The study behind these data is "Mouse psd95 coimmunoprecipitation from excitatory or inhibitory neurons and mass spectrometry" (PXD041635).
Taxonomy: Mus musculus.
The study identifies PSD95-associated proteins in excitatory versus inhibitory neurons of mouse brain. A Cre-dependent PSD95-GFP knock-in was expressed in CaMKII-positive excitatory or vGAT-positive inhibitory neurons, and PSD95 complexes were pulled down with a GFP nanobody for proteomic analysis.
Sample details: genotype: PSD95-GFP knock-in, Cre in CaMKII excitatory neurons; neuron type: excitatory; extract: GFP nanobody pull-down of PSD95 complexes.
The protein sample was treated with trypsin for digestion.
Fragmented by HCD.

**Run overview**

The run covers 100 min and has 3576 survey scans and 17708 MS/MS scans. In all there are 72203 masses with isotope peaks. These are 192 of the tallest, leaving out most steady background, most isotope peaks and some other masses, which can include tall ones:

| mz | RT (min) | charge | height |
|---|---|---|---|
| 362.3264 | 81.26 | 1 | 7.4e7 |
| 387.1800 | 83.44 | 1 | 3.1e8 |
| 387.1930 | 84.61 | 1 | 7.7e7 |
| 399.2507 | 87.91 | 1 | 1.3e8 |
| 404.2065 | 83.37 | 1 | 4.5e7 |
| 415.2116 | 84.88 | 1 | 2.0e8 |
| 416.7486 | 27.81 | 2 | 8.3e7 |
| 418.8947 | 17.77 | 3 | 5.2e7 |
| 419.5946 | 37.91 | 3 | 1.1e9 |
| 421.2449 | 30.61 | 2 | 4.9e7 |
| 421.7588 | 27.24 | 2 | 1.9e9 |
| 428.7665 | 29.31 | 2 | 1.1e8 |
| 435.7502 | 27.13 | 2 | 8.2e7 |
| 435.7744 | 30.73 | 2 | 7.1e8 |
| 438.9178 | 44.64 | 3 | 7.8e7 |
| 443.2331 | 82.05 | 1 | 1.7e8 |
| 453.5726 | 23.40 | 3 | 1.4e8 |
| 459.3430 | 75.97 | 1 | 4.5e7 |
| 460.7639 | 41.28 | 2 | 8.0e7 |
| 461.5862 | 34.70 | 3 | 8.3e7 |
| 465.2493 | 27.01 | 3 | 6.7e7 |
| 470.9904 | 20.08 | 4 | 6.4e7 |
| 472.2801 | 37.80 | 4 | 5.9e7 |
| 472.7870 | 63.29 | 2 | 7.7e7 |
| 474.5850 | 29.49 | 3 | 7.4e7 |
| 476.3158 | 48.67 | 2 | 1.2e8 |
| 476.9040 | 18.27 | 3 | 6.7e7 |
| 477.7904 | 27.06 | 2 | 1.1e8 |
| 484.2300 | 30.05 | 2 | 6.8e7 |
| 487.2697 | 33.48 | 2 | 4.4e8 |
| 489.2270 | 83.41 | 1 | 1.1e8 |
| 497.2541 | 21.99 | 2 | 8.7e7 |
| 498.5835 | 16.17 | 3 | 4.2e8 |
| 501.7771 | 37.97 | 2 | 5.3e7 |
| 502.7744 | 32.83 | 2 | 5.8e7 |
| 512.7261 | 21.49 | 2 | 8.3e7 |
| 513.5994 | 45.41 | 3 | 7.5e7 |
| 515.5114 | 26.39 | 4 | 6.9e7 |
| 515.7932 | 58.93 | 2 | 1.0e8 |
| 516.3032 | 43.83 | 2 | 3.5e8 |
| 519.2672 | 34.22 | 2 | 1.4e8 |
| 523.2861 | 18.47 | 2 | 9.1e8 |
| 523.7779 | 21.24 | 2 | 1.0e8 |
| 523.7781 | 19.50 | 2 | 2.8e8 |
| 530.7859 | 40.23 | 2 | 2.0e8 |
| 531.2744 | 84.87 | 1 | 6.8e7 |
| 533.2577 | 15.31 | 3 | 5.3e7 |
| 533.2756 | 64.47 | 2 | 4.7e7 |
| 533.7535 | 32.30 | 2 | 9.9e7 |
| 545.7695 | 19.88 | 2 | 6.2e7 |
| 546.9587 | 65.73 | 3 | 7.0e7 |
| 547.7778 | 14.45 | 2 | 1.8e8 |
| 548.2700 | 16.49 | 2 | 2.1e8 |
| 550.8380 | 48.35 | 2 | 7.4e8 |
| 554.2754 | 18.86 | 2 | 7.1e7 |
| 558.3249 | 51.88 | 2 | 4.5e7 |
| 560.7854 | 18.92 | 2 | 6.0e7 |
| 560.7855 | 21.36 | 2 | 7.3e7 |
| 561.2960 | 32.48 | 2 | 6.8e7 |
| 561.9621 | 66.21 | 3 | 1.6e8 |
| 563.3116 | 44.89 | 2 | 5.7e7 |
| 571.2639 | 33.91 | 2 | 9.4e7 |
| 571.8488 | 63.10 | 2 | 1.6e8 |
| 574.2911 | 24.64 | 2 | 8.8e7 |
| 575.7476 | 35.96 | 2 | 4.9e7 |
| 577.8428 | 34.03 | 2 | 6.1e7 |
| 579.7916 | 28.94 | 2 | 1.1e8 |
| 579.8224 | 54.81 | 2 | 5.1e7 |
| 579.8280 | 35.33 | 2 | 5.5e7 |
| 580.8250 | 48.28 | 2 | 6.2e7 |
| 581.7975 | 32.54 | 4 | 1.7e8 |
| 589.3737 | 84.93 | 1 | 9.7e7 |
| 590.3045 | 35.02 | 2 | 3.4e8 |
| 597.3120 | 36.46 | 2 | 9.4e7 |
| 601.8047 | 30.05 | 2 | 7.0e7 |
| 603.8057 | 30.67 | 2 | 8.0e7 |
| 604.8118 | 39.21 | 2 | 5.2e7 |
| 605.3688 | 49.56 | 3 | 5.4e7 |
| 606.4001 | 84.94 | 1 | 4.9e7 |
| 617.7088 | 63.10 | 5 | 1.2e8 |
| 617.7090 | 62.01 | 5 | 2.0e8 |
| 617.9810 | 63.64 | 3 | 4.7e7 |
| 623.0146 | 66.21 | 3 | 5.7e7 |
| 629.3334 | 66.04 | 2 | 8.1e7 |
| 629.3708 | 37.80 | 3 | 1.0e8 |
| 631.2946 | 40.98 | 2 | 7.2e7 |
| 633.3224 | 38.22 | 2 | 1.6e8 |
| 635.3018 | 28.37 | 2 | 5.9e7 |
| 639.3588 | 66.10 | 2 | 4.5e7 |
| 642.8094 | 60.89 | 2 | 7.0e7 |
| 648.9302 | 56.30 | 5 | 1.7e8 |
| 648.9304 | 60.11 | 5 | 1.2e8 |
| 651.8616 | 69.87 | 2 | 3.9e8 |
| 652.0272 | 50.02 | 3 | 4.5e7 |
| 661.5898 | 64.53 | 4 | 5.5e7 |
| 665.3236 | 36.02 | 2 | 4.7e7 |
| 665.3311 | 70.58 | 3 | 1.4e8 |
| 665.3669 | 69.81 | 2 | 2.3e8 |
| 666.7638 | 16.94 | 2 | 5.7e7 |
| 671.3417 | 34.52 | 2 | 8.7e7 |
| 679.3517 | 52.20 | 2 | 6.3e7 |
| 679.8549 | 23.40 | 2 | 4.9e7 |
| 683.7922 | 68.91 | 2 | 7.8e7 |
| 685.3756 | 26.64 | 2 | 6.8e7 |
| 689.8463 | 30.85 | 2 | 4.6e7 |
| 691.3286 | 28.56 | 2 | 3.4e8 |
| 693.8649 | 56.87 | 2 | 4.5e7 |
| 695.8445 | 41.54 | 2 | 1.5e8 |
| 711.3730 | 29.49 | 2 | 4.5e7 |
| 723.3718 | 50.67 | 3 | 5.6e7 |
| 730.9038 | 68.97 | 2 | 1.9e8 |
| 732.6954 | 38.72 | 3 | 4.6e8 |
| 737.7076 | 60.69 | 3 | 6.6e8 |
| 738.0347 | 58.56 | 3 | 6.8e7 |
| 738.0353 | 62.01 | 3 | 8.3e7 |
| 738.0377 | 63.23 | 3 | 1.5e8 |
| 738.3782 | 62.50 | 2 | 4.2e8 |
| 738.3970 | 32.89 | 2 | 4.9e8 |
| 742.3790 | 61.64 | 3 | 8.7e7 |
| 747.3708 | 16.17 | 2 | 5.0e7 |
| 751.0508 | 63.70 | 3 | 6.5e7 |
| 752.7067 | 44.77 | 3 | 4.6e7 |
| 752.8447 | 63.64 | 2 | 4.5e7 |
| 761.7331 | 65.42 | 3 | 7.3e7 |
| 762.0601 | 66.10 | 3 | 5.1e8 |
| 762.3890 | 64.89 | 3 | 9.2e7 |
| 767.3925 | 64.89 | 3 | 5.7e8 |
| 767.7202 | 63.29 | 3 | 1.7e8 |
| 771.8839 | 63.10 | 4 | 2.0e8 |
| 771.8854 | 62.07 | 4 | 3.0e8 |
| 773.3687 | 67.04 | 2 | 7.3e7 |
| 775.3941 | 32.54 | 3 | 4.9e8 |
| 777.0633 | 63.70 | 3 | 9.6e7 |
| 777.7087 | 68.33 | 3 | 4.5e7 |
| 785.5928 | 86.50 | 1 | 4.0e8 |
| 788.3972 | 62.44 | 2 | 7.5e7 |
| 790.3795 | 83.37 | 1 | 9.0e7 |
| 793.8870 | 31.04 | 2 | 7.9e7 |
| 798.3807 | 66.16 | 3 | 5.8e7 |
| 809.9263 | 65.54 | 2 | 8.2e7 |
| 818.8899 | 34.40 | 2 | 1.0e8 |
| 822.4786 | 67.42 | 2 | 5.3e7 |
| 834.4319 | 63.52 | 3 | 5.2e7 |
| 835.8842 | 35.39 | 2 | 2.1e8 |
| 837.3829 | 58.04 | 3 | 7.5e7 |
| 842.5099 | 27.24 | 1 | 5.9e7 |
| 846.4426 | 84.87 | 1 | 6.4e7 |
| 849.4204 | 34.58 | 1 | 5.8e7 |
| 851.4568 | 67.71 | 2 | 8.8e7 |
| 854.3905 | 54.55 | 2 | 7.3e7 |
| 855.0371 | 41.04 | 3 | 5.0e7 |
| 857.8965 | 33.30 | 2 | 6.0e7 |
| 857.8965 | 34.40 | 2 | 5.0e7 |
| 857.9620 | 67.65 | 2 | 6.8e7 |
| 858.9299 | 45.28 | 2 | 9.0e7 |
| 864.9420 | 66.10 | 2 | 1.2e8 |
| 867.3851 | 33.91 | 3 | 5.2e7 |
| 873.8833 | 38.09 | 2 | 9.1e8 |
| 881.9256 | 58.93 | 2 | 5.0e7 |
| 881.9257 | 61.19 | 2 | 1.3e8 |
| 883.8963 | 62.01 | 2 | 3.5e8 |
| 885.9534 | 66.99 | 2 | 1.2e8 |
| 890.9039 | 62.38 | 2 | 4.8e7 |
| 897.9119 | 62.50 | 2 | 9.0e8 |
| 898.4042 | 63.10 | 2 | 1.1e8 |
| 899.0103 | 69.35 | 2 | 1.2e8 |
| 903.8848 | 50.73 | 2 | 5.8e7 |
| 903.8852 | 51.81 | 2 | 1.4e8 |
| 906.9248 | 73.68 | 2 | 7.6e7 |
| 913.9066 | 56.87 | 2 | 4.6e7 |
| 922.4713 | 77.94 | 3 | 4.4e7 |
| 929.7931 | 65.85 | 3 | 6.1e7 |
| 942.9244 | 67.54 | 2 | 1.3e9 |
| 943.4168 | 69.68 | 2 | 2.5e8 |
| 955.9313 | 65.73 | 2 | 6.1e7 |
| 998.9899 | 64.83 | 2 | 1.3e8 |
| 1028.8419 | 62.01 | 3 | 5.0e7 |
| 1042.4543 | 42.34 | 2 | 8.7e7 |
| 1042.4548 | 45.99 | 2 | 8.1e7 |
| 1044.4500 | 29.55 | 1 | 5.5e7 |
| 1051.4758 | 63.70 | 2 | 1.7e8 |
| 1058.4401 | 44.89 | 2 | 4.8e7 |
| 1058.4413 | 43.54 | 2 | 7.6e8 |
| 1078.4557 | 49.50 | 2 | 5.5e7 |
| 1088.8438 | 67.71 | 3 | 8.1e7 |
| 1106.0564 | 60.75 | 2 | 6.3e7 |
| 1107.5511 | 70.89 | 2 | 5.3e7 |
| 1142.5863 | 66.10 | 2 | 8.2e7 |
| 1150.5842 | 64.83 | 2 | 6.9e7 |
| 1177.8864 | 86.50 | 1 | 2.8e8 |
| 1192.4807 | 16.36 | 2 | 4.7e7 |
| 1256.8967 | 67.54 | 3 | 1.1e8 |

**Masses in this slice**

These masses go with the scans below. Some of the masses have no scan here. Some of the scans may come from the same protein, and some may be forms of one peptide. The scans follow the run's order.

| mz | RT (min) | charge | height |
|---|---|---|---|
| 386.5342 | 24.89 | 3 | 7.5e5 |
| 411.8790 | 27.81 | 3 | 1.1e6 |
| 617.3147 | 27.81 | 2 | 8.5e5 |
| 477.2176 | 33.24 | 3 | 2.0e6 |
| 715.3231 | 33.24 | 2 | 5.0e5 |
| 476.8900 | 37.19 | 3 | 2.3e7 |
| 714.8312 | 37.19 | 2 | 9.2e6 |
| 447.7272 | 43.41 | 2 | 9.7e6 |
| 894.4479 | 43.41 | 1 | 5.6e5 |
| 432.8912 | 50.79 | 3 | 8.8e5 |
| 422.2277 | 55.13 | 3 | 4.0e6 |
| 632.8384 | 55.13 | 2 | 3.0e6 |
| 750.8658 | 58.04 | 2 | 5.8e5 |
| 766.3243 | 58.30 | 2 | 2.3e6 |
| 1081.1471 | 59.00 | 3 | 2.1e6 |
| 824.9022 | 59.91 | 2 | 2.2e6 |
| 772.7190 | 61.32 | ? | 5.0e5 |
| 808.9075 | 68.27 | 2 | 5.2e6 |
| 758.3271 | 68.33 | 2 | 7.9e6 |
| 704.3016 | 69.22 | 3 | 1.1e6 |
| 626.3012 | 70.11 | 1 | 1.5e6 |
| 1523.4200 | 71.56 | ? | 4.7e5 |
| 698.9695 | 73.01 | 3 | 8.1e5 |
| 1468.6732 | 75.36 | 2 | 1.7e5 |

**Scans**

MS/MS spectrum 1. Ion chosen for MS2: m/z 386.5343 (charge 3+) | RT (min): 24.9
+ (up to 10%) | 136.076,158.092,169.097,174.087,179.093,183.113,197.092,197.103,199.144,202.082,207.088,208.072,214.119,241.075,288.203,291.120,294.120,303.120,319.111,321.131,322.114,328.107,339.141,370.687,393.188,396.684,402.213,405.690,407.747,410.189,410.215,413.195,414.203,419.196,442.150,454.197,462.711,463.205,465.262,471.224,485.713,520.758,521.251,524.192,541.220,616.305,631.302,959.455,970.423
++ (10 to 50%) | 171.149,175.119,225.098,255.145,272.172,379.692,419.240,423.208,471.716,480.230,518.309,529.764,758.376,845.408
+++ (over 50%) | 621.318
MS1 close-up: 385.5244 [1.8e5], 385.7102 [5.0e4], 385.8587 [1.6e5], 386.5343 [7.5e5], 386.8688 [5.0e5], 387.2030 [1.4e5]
Fragment assignments: 175.12 is y1 +R | 272.17 is y2 +P | 419.24 is y3 +F | 518.31 is y4 +V | 621.32 is y5 +C | 758.38 is y6 +H | 379.69 is y6++ | 845.41 is y7 +S | 423.21 is y7++ | 959.46 is y8 +N | 480.23 is y8++ | 529.76 is y9++ +V | 199.14 is b2 +VV | 158.09 is y1-NH3 | 255.15 is y2-NH3 | 402.21 is y3-NH3 | 414.20 is y7-H2O++ | 471.22 is y8-H2O++ | 471.72 is y8-NH3++ | 520.76 is y9-H2O++ | 521.25 is y9-NH3++ | 171.15 is a2 | 174.09 is int NS-CO | 197.10 is int SH-CO | 202.08 is int NS | 207.09 is int SH-H2O | 214.12 is int VN | 225.10 is int SH | 241.08 is int HC | 321.13 is int NSH-H2O | 328.11 is int SHC | 339.14 is int NSH | 442.15 is int NSHC
Leading candidate: VVNSHCVFPR
Certainty: 99%
Runners-up: none in contention
Protein: Ras/Rap GTPase-activating protein SynGAP (Syngap1, F6SEU4)

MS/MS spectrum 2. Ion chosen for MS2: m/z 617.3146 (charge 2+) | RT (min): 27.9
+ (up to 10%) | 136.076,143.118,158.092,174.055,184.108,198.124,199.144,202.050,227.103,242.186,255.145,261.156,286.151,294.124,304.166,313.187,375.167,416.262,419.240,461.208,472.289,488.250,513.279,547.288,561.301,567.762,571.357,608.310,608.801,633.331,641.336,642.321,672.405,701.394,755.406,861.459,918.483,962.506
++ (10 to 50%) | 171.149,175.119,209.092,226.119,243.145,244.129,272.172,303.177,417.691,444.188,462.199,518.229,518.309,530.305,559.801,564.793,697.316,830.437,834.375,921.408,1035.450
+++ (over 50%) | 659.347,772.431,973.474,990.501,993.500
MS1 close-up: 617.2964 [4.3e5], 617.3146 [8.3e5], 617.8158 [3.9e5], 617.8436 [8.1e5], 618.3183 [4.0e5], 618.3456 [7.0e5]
Fragment assignments: 175.12 is y1 +R | 303.18 is y2 +Q | 416.26 is y3 +L | 530.31 is y4 +N | 659.35 is y5 +E | 772.43 is y6 +I | 990.50 is y7 +W[Dioxidation] | 559.80 is y8++ +K | 244.13 is b2 +DK | 462.20 is b3 +W[Dioxidation] | 158.09 is y1-NH3 | 286.15 is y2-NH3 | 513.28 is y4-NH3 | 641.34 is y5-H2O | 642.32 is y5-NH3 | 755.41 is y6-NH3 | 973.47 is y7-NH3 | 226.12 is b2-H2O | 227.10 is b2-NH3 | 444.19 is b3-H2O | 608.31 is prec-H2O++ | 608.80 is prec-NH3++
Leading candidate: DKW[Dioxidation]IENLQR
Certainty: 90%
Runners-up: none in contention
Protein: Ras/Rap GTPase-activating protein SynGAP (Syngap1, F6SEU4)

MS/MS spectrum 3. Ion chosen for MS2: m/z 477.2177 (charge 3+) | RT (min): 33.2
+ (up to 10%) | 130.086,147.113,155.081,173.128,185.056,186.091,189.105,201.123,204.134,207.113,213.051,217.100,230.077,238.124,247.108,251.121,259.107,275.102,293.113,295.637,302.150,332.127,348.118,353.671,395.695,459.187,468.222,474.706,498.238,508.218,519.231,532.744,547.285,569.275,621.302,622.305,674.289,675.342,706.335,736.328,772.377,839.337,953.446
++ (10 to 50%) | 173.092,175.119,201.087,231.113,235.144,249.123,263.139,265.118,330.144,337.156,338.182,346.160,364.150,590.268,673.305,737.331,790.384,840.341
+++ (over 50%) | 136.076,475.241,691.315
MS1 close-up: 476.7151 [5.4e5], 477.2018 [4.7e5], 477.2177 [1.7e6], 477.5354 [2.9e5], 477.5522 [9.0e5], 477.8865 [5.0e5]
Fragment assignments: 175.12 is y1 +R | 338.18 is y2 +Y | 475.24 is y3 +H | 238.12 is y3++ | 590.27 is y4 +N[Deamidated] | 295.64 is y4++ | 691.32 is y5 +T | 346.16 is y5++ | 790.38 is y6 +V | 395.70 is y6++ | 953.45 is y7 +Y | 673.31 is y5-H2O | 674.29 is y5-NH3 | 337.16 is y5-H2O++ | 772.38 is y6-H2O | 468.22 is y7-H2O++ | 532.74 is y8-H2O++ | 259.11 is b2-H2O | 330.14 is b3-H2O | 459.19 is b4-H2O | 249.12 is a2 | 173.09 is int AE-CO | 173.13 is int VT-CO | 201.09 is int AE | 201.12 is int VT | 235.14 is int YV-CO | 263.14 is int YV | 265.12 is int EY-CO | 275.10 is int EY-H2O | 293.11 is int EY | 364.15 is int AEY | 136.08 is imm(Y)
Leading candidate: EFAEYVTN[Deamidated]HYR
Certainty: 99%
Runners-up: none in contention
Protein: Ras/Rap GTPase-activating protein SynGAP (Syngap1, F6SEU4)

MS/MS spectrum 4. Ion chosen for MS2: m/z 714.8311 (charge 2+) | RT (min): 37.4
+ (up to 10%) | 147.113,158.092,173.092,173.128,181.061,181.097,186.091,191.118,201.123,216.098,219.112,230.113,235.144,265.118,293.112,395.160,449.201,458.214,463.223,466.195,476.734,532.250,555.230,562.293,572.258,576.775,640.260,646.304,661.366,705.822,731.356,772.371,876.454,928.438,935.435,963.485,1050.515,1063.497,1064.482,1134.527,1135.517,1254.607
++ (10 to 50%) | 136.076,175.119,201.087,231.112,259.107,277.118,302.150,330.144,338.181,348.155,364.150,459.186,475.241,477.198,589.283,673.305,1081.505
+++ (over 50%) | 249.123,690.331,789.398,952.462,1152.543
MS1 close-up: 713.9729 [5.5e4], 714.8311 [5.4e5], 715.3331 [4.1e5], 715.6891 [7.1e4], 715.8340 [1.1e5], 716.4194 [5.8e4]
Compared with scan 3, the neutral mass is about 0.98 Da lighter. Recurring here: that scan's y1, y2 and y3. Shifted by that mass: that scan's y4 to 589.28, y5 to 690.33, y6 to 789.40, y7 to 952.46.
Fragment assignments: 175.12 is y1 +R | 338.18 is y2 +Y | 475.24 is y3 +H | 589.28 is y4 +N | 690.33 is y5 +T | 789.40 is y6 +V | 952.46 is y7 +Y | 476.73 is y7++ | 1081.51 is y8 +E | 1152.54 is y9 +A | 576.78 is y9++ | 277.12 is b2 +EF | 348.16 is b3 +A | 477.20 is b4 +E | 640.26 is b5 +Y | 158.09 is y1-NH3 | 458.21 is y3-NH3 | 572.26 is y4-NH3 | 673.31 is y5-NH3 | 772.37 is y6-NH3 | 935.44 is y7-NH3 | 1063.50 is y8-H2O | 1064.48 is y8-NH3 | 532.25 is y8-H2O++ | 1134.53 is y9-H2O | 1135.52 is y9-NH3 | 259.11 is b2-H2O | 330.14 is b3-H2O | 459.19 is b4-H2O | 249.12 is a2 | 449.20 is a4 | 705.82 is prec-H2O++ | 173.09 is int AE-CO | 173.13 is int VT-CO | 191.12 is int FA-CO | 201.09 is int AE | 201.12 is int VT | 216.10 is int TN | 219.11 is int FA | 265.12 is int EY-CO | 293.11 is int EY | 364.15 is int AEY | 136.08 is imm(Y)
Leading candidate: EFAEYVTNHYR
Certainty: 99%
Runners-up: none in contention
Protein: Ras/Rap GTPase-activating protein SynGAP (Syngap1, F6SEU4)

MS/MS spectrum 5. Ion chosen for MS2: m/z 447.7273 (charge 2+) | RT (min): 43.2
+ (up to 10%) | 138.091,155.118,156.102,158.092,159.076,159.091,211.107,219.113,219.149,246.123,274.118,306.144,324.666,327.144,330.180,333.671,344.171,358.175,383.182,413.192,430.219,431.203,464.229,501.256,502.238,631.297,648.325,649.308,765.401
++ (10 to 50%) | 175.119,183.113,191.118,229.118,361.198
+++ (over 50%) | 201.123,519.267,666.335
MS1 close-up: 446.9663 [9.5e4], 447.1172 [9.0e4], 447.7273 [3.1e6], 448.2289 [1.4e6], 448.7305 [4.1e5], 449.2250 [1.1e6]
Fragment assignments: 175.12 is y1 +R | 361.20 is y2 +W | 519.27 is y4 +AS | 666.34 is y5 +F | 333.67 is y5++ | 765.40 is y6 +V | 229.12 is b2 +EV | 158.09 is y1-NH3 | 344.17 is y2-NH3 | 430.22 is y3-H2O | 431.20 is y3-NH3 | 501.26 is y4-H2O | 502.24 is y4-NH3 | 648.33 is y5-H2O | 649.31 is y5-NH3 | 324.67 is y5-H2O++ | 211.11 is b2-H2O | 358.18 is b3-H2O | 201.12 is a2 | 159.08 is int AS | 191.12 is int FA-CO | 219.11 is int FA | 246.12 is int SW-CO | 274.12 is int SW | 306.14 is int FAS | 159.09 is imm(W)
Leading candidate: EVFASWR
Certainty: 99%
Runners-up: none in contention
Protein: Ras/Rap GTPase-activating protein SynGAP (Syngap1, F6SEU4) (or a close relative)

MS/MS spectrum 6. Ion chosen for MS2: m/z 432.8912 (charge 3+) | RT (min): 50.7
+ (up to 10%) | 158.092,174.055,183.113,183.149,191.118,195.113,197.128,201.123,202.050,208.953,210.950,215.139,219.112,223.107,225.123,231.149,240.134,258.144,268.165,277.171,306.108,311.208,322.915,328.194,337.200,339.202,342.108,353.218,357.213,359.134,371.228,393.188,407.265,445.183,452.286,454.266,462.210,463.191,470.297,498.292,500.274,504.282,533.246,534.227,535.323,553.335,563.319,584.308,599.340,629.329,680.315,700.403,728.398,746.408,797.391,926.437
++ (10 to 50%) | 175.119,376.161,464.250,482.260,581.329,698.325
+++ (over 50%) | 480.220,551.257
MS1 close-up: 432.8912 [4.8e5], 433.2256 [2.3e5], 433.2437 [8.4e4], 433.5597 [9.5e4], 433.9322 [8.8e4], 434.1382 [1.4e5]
Fragment assignments: 175.12 is y1 +R | 393.19 is y2 +W[Dioxidation] | 480.22 is y3 +S | 551.26 is y4 +A | 698.33 is y5 +F | 797.39 is y6 +V | 926.44 is y7 +E | 584.31 is y9++ +LK | 371.23 is b3 +ELK | 500.27 is b4 +E | 599.34 is b5 +V | 746.41 is b6 +F | 158.09 is y1-NH3 | 376.16 is y2-NH3 | 462.21 is y3-H2O | 463.19 is y3-NH3 | 533.25 is y4-H2O | 534.23 is y4-NH3 | 680.32 is y5-H2O | 225.12 is b2-H2O | 353.22 is b3-H2O | 482.26 is b4-H2O | 581.33 is b5-H2O | 728.40 is b6-H2O | 215.14 is a2 | 191.12 is int FA-CO | 219.11 is int FA | 240.13 is int KE-H2O | 258.14 is int KE | 306.11 is int SW[Dioxidation] | 339.20 is int KEV-H2O | 357.21 is int KEV | 470.30 is int LKEV | 504.28 is int KEVF
Leading candidate: ELKEVFASW[Dioxidation]R
Certainty: 90%
Runners-up: none in contention
Protein: Ras/Rap GTPase-activating protein SynGAP (Syngap1, F6SEU4) (or a close relative)

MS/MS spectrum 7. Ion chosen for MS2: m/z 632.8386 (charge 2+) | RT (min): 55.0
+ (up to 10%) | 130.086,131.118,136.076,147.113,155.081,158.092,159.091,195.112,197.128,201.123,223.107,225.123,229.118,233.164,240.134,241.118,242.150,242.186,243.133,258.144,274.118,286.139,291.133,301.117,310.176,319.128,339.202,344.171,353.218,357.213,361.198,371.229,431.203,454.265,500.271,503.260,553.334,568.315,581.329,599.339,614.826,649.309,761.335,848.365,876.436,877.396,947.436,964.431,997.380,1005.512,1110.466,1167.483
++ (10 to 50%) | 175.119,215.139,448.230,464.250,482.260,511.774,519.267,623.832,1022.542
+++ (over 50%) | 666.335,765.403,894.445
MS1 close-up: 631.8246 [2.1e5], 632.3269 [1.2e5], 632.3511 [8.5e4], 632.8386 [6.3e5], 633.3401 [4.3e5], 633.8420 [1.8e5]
Relative to scan 6, the neutral mass is about 31.99 Da lighter. Shared peaks include that scan's b3, b4, b5 and y1. Shifted by that mass: that scan's y2 to 361.20, y3 to 448.23, y4 to 519.27, y5 to 666.34, y6 to 765.40.
Fragment assignments: 175.12 is y1 +R | 361.20 is y2 +W | 448.23 is y3 +S | 519.27 is y4 +A | 666.34 is y5 +F | 765.40 is y6 +V | 894.45 is y7 +E | 1022.54 is y8 +K | 511.77 is y8++ | 568.32 is y9++ +L | 243.13 is b2 +EL | 371.23 is b3 +K | 500.27 is b4 +E | 599.34 is b5 +V | 158.09 is y1-NH3 | 344.17 is y2-NH3 | 431.20 is y3-NH3 | 649.31 is y5-NH3 | 876.44 is y7-H2O | 1005.51 is y8-NH3 | 503.26 is y8-NH3++ | 225.12 is b2-H2O | 353.22 is b3-H2O | 482.26 is b4-H2O | 581.33 is b5-H2O | 215.14 is a2 | 623.83 is prec-H2O++ | 201.12 is int EV-CO | 229.12 is int EV | 240.13 is int KE-H2O | 242.19 is int LK | 258.14 is int KE | 274.12 is int SW | 339.20 is int KEV-H2O | 357.21 is int KEV | 159.09 is imm(W)
Leading candidate: ELKEVFASWR
Certainty: 99%
Runners-up: none in contention
Protein: Ras/Rap GTPase-activating protein SynGAP (Syngap1, F6SEU4) (or a close relative)

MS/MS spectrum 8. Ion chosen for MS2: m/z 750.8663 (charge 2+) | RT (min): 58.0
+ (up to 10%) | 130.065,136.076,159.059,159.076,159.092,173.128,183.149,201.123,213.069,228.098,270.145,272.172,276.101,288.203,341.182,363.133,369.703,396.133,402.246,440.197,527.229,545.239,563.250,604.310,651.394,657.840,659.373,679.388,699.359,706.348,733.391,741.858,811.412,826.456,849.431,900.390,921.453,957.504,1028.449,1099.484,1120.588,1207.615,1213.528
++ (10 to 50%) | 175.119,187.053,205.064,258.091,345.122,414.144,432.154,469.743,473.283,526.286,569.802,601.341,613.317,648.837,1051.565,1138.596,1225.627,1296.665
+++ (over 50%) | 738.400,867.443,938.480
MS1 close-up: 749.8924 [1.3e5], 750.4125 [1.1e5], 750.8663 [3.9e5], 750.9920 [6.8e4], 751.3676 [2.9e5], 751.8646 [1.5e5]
Fragment assignments: 175.12 is y1 +R | 288.20 is y2 +L | 402.25 is y3 +N | 473.28 is y4 +A | 601.34 is y5 +Q | 738.40 is y6 +H | 867.44 is y7 +E | 938.48 is y8 +A | 469.74 is y8++ | 1051.57 is y9 +L | 526.29 is y9++ | 1138.60 is y10 +S | 569.80 is y10++ | 1225.63 is y11 +S | 613.32 is y11++ | 1296.67 is y12 +A | 648.84 is y12++ | 699.36 is y13++ +T | 205.06 is b2 +CT | 276.10 is b3 +A | 363.13 is b4 +S | 563.25 is b6 +SL | 900.39 is b9 +AEH | 1028.45 is b10 +Q | 1099.48 is b11 +A | 1213.53 is b12 +N | 849.43 is y7-H2O | 921.45 is y8-NH3 | 1120.59 is y10-H2O | 1207.62 is y11-H2O | 604.31 is y11-H2O++ | 187.05 is b2-H2O | 258.09 is b3-H2O | 345.12 is b4-H2O | 432.15 is b5-H2O | 545.24 is b6-H2O | 741.86 is prec-H2O++ | 159.08 is int AS | 173.13 is int SL-CO | 201.12 is int SL
Leading candidate: CTASSLAEHQANLR
Certainty: 99%
Runners-up: none in contention
Protein: Ras/Rap GTPase-activating protein SynGAP (Syngap1, F6SEU4)

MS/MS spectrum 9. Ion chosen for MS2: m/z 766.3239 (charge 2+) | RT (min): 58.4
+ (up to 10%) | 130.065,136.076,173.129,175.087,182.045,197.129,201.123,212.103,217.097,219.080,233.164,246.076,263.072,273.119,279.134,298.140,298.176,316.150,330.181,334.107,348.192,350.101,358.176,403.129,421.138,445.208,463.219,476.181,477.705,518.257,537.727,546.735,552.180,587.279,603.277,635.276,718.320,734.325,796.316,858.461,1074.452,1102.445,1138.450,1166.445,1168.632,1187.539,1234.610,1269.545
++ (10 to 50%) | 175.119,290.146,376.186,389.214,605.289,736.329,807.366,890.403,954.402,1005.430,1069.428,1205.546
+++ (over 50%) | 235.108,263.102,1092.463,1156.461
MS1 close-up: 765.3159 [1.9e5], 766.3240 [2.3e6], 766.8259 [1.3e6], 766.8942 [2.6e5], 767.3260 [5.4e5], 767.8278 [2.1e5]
Fragment assignments: 175.12 is y1 +R | 290.15 is y2 +D | 389.21 is y3 +V | 518.26 is y4 +E | 605.29 is y5 +S | 736.33 is y6 +M | 807.37 is y7 +A | 954.40 is y8 +M[Oxidation] | 477.71 is y8++ | 1069.43 is y9 +D | 1156.46 is y10 +S | 1269.55 is y11 +L | 635.28 is y11++ | 263.10 is b2 +DF | 376.19 is b3 +L | 463.22 is b4 +S | 796.32 is b7 +DM[Oxidation]A | 273.12 is y2-NH3 | 587.28 is y5-H2O | 718.32 is y6-H2O | 890.40 is y8-CH4SO | 1005.43 is y9-CH4SO | 1092.46 is y10-CH4SO | 1138.45 is y10-H2O | 1205.55 is y11-CH4SO | 603.28 is y11-CH4SO++ | 358.18 is b3-H2O | 445.21 is b4-H2O | 235.11 is a2 | 348.19 is a3 | 734.33 is prec-CH4SO++ | 173.13 is int LS-CO | 201.12 is int LS | 219.08 is int M[Oxidation]A | 263.07 is int DM[Oxidation] | 298.14 is int LSD-H2O | 316.15 is int LSD | 334.11 is int DM[Oxidation]A | 350.10 is int SDM[Oxidation] | 421.14 is int SDM[Oxidation]A
Leading candidate: DFLSDM[Oxidation]AMSEVDR
Certainty: 99%
Runners-up: none in contention
Protein: Ras/Rap GTPase-activating protein SynGAP (Syngap1, F6SEU4)

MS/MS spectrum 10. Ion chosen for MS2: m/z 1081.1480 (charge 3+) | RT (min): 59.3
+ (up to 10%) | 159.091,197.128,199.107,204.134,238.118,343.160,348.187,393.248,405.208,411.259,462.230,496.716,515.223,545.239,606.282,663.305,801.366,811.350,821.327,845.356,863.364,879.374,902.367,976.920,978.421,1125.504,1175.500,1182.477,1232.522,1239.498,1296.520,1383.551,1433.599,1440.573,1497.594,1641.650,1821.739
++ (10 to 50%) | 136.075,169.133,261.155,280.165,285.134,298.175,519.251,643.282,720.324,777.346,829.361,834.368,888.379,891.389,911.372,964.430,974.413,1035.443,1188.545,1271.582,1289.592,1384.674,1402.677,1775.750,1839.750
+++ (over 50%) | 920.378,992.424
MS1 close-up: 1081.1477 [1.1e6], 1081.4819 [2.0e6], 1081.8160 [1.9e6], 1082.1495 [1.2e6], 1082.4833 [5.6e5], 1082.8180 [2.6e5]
Fragment assignments: 204.13 is y2 +GK | 261.16 is y3 +G | 348.19 is y4 +S | 405.21 is y5 +G | 462.23 is y6 +G | 519.25 is y7 +G | 606.28 is y8 +S | 663.31 is y9 +G | 720.32 is y10 +G | 777.35 is y11 +G | 834.37 is y12 +G | 891.39 is y13 +G | 978.42 is y14 +S | 1035.44 is y15 +G | 1182.48 is y16 +M[Oxidation] | 1239.50 is y17 +G | 1296.52 is y18 +G | 1383.55 is y19 +S | 1440.57 is y20 +G | 1497.59 is y21 +G | 1641.65 is y23 +GS | 821.33 is y23++ | 1839.75 is y25 +PT | 920.38 is y25++ | 976.92 is y26++ +L | 1125.50 is y29++ +PVT | 285.13 is b2 +HF | 515.22 is b4 +TE | 643.28 is b5 +Q | 829.36 is b6 +W | 992.42 is b7 +Y | 496.72 is b7++ | 545.24 is b8++ +P | 1188.55 is b9 +V | 1289.59 is b10 +T | 1402.68 is b11 +L | 1175.50 is y17-CH4SO | 1232.52 is y18-CH4SO | 1433.60 is y21-CH4SO | 1775.75 is y25-CH4SO | 1821.74 is y25-H2O | 888.38 is y25-CH4SO++ | 911.37 is y25-H2O++ | 811.35 is b6-H2O | 974.41 is b7-H2O | 1271.58 is b10-H2O | 1384.67 is b11-H2O | 801.37 is a6 | 964.43 is a7 | 169.13 is int PV-CO | 197.13 is int PV | 199.11 is int PT | 280.17 is int PVT-H2O | 298.18 is int PVT | 343.16 is int PTGS | 411.26 is int PVTL | 136.08 is imm(Y) | 159.09 is imm(W)
Leading candidate: HFTEQWYPVTLPTGSGGSGGM[Oxidation]GSGGGGGSGGGSGGK
Certainty: 99%
Runners-up: none in contention
Protein: Ras/Rap GTPase-activating protein SynGAP (Syngap1, F6SEU4)

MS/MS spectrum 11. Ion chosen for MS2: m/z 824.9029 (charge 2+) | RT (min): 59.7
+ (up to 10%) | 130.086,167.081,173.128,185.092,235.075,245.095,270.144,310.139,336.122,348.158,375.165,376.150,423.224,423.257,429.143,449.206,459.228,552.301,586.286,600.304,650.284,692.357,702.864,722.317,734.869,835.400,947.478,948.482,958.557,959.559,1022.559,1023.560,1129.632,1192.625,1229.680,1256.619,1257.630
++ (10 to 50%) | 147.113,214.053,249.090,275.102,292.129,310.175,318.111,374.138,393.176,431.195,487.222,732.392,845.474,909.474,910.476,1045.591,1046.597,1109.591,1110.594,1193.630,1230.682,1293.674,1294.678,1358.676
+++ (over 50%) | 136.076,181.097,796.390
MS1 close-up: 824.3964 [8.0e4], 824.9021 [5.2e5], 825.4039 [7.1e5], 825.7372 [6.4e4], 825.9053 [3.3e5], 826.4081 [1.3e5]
Fragment assignments: 147.11 is y1 +K | 310.18 is y2 +Y | 423.26 is y3 +L | 552.30 is y4 +E | 796.39 is y6 +PM[Oxidation] | 909.47 is y7 +L | 1022.56 is y8 +I | 1109.59 is y9 +S | 1256.62 is y10 +M[Oxidation] | 292.13 is b2 +YQ | 393.18 is b3 +T | 130.09 is y1-NH3 | 732.39 is y6-CH4SO | 845.47 is y7-CH4SO | 958.56 is y8-CH4SO | 1045.59 is y9-CH4SO | 1192.63 is y10-CH4SO | 1293.67 is y11-CH4SO | 275.10 is b2-NH3 | 375.17 is b3-H2O | 376.15 is b3-NH3 | 722.32 is b6-H2O | 835.40 is b7-H2O | 235.08 is int M[Oxidation]S | 245.10 is int PM[Oxidation] | 249.09 is int TM[Oxidation] | 318.11 is int TM[Oxidation]S-H2O | 336.12 is int TM[Oxidation]S | 348.16 is int M[Oxidation]SI | 374.14 is int PM[Oxidation]E | 449.21 is int TM[Oxidation]SI | 487.22 is int LPM[Oxidation]E | 650.28 is int PM[Oxidation]ELY | 136.08 is imm(Y) | 959.56 is y8-CH4SO iso1
Leading candidate: YQTM[Oxidation]SILPM[Oxidation]ELYK
Certainty: 99%
Runners-up: none in contention
Protein: Ras/Rap GTPase-activating protein SynGAP (Syngap1, F6SEU4)

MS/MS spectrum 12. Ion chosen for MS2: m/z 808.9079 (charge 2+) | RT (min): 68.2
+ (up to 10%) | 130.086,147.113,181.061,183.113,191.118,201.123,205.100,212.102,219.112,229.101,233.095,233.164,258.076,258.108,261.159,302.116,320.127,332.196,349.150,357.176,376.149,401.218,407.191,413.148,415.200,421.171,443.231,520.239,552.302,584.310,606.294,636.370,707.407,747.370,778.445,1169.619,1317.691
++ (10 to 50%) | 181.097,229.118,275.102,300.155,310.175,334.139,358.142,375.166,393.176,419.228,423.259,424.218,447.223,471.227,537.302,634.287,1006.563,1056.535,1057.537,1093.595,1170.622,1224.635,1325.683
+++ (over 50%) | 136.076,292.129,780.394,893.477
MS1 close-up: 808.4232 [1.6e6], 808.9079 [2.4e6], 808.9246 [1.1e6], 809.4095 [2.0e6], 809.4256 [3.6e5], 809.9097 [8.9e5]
Against scan 11, the neutral mass is about 31.99 Da lighter. The peaks in common include scan 11's b2, b3, y1, y2, y3 and y4. Shifted by that mass: that scan's y10 to 1224.64.
Fragment assignments: 147.11 is y1 +K | 310.18 is y2 +Y | 423.26 is y3 +L | 552.30 is y4 +E | 780.39 is y6 +PM | 893.48 is y7 +L | 1006.56 is y8 +I | 1093.60 is y9 +S | 1224.64 is y10 +M | 1325.68 is y11 +T | 292.13 is b2 +YQ | 393.18 is b3 +T | 130.09 is y1-NH3 | 275.10 is b2-NH3 | 375.17 is b3-H2O | 376.15 is b3-NH3 | 183.11 is int SI-H2O | 201.12 is int SI | 205.10 is int TM-CO | 229.10 is int PM | 233.10 is int TM | 302.12 is int TMS-H2O | 320.13 is int TMS | 358.14 is int PME | 471.23 is int LPME | 634.29 is int PMELY | 136.08 is imm(Y)
Leading candidate: YQTMSILPMELYK
Certainty: 99%
Runners-up: none in contention
Protein: Ras/Rap GTPase-activating protein SynGAP (Syngap1, F6SEU4)
Likely interfering peptide: LDAFIYDAAVLNYK/2 at m/z 808.42, with 229.12 is b2 | 300.16 is b3 | 424.22 is y3 | 447.22 is b4 | 537.30 is y4 | 636.37 is y5 | 707.41 is y6 | 778.45 is y7 | 1056.54 is y9 | 1169.62 is y10

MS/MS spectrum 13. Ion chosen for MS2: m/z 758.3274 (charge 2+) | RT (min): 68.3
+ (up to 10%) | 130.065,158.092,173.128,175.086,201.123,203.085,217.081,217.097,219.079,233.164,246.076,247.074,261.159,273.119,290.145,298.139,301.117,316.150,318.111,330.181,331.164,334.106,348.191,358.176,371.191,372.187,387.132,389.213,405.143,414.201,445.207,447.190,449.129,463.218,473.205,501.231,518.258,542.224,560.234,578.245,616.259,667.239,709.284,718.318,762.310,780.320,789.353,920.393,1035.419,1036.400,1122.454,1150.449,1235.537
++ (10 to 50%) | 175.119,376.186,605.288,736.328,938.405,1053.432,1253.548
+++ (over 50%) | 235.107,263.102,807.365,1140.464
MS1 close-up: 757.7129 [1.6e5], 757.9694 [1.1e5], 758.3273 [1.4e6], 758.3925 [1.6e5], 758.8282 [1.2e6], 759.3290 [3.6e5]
Relative to scan 9, this peptide measures about 15.99 Da lighter. The peaks in common include scan 9's b4, y1, y2, y3, y4, y5, y6 and y7. Shifted by that mass: that scan's b7 to 780.32, y8 to 938.41, y9 to 1053.43, y10 to 1140.46, y11 to 1253.55.
Fragment assignments: 175.12 is y1 +R | 290.15 is y2 +D | 389.21 is y3 +V | 518.26 is y4 +E | 605.29 is y5 +S | 736.33 is y6 +M | 807.37 is y7 +A | 938.41 is y8 +M | 1053.43 is y9 +D | 1140.46 is y10 +S | 1253.55 is y11 +L | 263.10 is b2 +DF | 376.19 is b3 +L | 463.22 is b4 +S | 578.25 is b5 +D | 709.28 is b6 +M | 780.32 is b7 +A | 158.09 is y1-NH3 | 273.12 is y2-NH3 | 372.19 is y3-NH3 | 501.23 is y4-NH3 | 718.32 is y6-H2O | 789.35 is y7-H2O | 920.39 is y8-H2O | 1035.42 is y9-H2O | 1036.40 is y9-NH3 | 1122.45 is y10-H2O | 1235.54 is y11-H2O | 358.18 is b3-H2O | 445.21 is b4-H2O | 560.23 is b5-H2O | 762.31 is b7-H2O | 235.11 is a2 | 348.19 is a3 | 173.13 is int LS-CO | 201.12 is int LS | 203.09 is int MA | 217.08 is int SE | 219.08 is int MS | 233.16 is int FL-CO | 247.07 is int DM | 261.16 is int FL | 298.14 is int LSD-H2O | 316.15 is int LSD | 318.11 is int DMA | 334.11 is int SDM | 405.14 is int SDMA | 447.19 is int LSDM
Leading candidate: DFLSDMAMSEVDR
Certainty: 99%
Runners-up: none in contention
Protein: Ras/Rap GTPase-activating protein SynGAP (Syngap1, F6SEU4)

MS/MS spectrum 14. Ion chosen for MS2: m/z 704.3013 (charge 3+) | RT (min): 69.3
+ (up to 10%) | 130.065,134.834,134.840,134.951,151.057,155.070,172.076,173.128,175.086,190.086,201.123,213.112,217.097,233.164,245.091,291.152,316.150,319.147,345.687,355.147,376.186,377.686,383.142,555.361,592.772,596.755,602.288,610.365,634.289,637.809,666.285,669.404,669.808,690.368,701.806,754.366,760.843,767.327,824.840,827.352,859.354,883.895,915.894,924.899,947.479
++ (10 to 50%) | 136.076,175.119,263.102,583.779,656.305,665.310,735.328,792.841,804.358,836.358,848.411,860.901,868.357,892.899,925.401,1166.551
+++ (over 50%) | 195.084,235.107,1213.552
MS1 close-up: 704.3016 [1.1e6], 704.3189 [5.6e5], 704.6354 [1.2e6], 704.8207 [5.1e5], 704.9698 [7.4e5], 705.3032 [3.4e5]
Against scan 9, this peptide measures about 579.25 Da heavier. The peaks in common include scan 9's b2, b3 and y1. Shifted by that mass, divided by the ion's charge: that scan's y8++ to 767.33 (y12++ here), y11++ to 924.90 (y15++ here).
Fragment assignments: 175.12 is y1 +R | 754.37 is y5 | 377.69 is y5++ | 592.77 is y9++ | 666.29 is y10++ +M[Oxidation] | 701.81 is y11++ +A | 767.33 is y12++ +M | 824.84 is y13++ +D | 868.36 is y14++ +S | 924.90 is y15++ +L | 263.10 is b2 +DF | 376.19 is b3 +L | 217.10 is y3-H2O++ | 690.37 is y5-CH4SO | 345.69 is y5-CH4SO++ | 634.29 is y10-CH4SO++ | 669.81 is y11-CH4SO++ | 735.33 is y12-CH4SO++ | 792.84 is y13-CH4SO++ | 836.36 is y14-CH4SO++ | 859.35 is y14-H2O++ | 892.90 is y15-CH4SO++ | 915.89 is y15-H2O++ | 245.09 is b2-H2O | 235.11 is a2 | 316.15 is int LSD | 925.40 is y15++ iso1
Leading candidate: DFLSDMAM[Oxidation]SEVDRFM[Oxidation]ER
Certainty: 99%
Runners-up: none in contention
Protein: Ras/Rap GTPase-activating protein SynGAP (Syngap1, F6SEU4)

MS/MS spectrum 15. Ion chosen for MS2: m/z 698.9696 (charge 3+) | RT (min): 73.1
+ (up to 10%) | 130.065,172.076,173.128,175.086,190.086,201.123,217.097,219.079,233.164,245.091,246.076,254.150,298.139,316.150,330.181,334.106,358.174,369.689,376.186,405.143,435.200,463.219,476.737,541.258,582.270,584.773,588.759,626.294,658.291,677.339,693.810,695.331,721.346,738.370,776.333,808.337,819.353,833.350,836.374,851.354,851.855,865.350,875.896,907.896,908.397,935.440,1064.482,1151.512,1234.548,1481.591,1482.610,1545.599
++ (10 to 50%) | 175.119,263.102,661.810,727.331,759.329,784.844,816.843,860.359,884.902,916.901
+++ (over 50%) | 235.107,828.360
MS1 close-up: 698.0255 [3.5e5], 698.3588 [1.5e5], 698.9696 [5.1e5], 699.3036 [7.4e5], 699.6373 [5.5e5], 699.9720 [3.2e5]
Against scan 14, this peptide measures about 16.00 Da lighter. The peaks in common include scan 14's b2, b3 and y1. Moved by the same mass, divided by the ion's charge: scan 14's y5 to 738.37, y5++ to 369.69, y9++ to 584.77, y10++ to 658.29, y11++ to 693.81.
Fragment assignments: 175.12 is y1 +R | 435.20 is y3 +ME | 582.27 is y4 +F | 738.37 is y5 +R | 369.69 is y5++ | 476.74 is y7++ +VD | 541.26 is y8++ +E | 584.77 is y9++ +S | 658.29 is y10++ +M[Oxidation] | 693.81 is y11++ +A | 759.33 is y12++ +M | 816.84 is y13++ +D | 860.36 is y14++ +S | 916.90 is y15++ +L | 263.10 is b2 +DF | 376.19 is b3 +L | 463.22 is b4 +S | 721.35 is y5-NH3 | 836.37 is y6-NH3 | 935.44 is y7-NH3 | 1064.48 is y8-NH3 | 1151.51 is y9-NH3 | 626.29 is y10-CH4SO++ | 661.81 is y11-CH4SO++ | 727.33 is y12-CH4SO++ | 784.84 is y13-CH4SO++ | 808.34 is y13-NH3++ | 828.36 is y14-CH4SO++ | 851.35 is y14-H2O++ | 884.90 is y15-CH4SO++ | 907.90 is y15-H2O++ | 245.09 is b2-H2O | 358.17 is b3-H2O | 235.11 is a2 | 173.13 is int LS-CO | 201.12 is int LS | 219.08 is int AM[Oxidation] | 298.14 is int LSD-H2O | 316.15 is int LSD | 334.11 is int SDM | 405.14 is int SDMA | 851.86 is y14-H2O++ iso1 | 908.40 is y15-H2O++ iso1
Leading candidate: DFLSDMAM[Oxidation]SEVDRFMER
Certainty: 99%
Runners-up: none in contention
Protein: Ras/Rap GTPase-activating protein SynGAP (Syngap1, F6SEU4)

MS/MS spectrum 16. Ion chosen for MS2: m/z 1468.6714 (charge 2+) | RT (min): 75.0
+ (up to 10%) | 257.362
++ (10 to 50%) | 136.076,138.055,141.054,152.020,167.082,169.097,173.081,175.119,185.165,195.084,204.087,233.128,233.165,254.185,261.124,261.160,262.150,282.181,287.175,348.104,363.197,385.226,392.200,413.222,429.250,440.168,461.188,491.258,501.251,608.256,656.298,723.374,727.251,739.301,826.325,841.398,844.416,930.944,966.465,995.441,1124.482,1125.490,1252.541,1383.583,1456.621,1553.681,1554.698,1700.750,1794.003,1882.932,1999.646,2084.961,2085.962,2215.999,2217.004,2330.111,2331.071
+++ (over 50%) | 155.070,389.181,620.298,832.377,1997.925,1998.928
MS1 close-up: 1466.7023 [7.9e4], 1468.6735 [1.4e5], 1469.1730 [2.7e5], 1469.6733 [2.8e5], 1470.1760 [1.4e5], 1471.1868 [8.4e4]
Fragment assignments: 175.12 is y1 +R | 262.15 is y2 +S | 363.20 is y3 +T | 491.26 is y4 +Q | 620.30 is y5 +E | 832.38 is y7 +PD | 995.44 is y8 +Y | 1124.48 is y9 +E | 1252.54 is y10 +Q | 1383.58 is y11 +M | 1553.68 is y13 +GL | 1700.75 is y14 +F | 1997.93 is y17 +PSL | 2084.96 is y18 +S | 261.16 is b2 +FL | 233.17 is a2 | 282.18 is int PAI | 136.08 is imm(Y) | 1125.49 is y9 iso1 | 1998.93 is y17 iso1 | 2085.96 is y18 iso1
Leading candidate: FLC[Carbamidomethyl]PAIM[Oxidation]SPSLFGLMQEYPDEQTSR via the M+3 peak
Certainty: 75%
Runners-up: FLC[Carbamidomethyl]P[Oxidation]AIMSPSLFGLMQEYPDEQTSR via the M+3 peak (prob. 15%)
Protein: Ras/Rap GTPase-activating protein SynGAP (Syngap1, F6SEU4)

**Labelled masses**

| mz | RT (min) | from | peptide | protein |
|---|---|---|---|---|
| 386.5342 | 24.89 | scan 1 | VVNSHCVFPR | Syngap1 |
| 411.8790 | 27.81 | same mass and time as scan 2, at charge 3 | DKW[Dioxidation]IENLQR | Syngap1 |
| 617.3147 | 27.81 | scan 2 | DKW[Dioxidation]IENLQR | Syngap1 |
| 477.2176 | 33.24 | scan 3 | EFAEYVTN[Deamidated]HYR | Syngap1 |
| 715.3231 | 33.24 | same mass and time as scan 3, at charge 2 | EFAEYVTN[Deamidated]HYR | Syngap1 |
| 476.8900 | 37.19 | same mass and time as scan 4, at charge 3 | EFAEYVTNHYR | Syngap1 |
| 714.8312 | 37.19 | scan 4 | EFAEYVTNHYR | Syngap1 |
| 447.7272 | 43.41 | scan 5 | EVFASWR | Syngap1 (or a close relative) |
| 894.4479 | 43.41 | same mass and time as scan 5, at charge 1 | EVFASWR | Syngap1 (or a close relative) |
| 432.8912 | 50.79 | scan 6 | ELKEVFASW[Dioxidation]R | Syngap1 (or a close relative) |
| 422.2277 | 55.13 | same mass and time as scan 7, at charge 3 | ELKEVFASWR | Syngap1 (or a close relative) |
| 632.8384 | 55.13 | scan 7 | ELKEVFASWR | Syngap1 (or a close relative) |
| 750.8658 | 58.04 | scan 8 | CTASSLAEHQANLR | Syngap1 |
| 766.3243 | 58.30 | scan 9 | DFLSDM[Oxidation]AMSEVDR | Syngap1 |
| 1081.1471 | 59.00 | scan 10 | HFTEQWYPVTLPTGSGGSGGM[Oxidation]GSGGGGGSGGGSGGK | Syngap1 |
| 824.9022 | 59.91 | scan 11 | YQTM[Oxidation]SILPM[Oxidation]ELYK | Syngap1 |
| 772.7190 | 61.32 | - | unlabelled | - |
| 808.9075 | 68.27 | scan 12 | YQTMSILPMELYK | Syngap1 |
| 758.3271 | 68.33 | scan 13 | DFLSDMAMSEVDR | Syngap1 |
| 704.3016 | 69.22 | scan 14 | DFLSDMAM[Oxidation]SEVDRFM[Oxidation]ER | Syngap1 |
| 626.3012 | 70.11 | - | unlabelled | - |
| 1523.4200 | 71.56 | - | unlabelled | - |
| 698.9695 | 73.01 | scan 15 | DFLSDMAM[Oxidation]SEVDRFMER | Syngap1 |
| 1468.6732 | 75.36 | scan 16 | FLC[Carbamidomethyl]PAIM[Oxidation]SPSLFGLMQEYPDEQTSR via the M+3 peak (site uncertain) | Syngap1 |

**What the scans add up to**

- Scans 1, 2, 3, 4, 5, 6, 7, 8, 9, 10, 11, 12, 13, 14, 15 and 16: 11 peptides of Ras/Rap GTPase-activating protein SynGAP (Syngap1, F6SEU4). These scans cover residues 240-248, 357-392, 406-429, 463-479, 531-544, 554-573 and 597-621 of its 1340 residues. 2 of the peptides could also come from a close relative.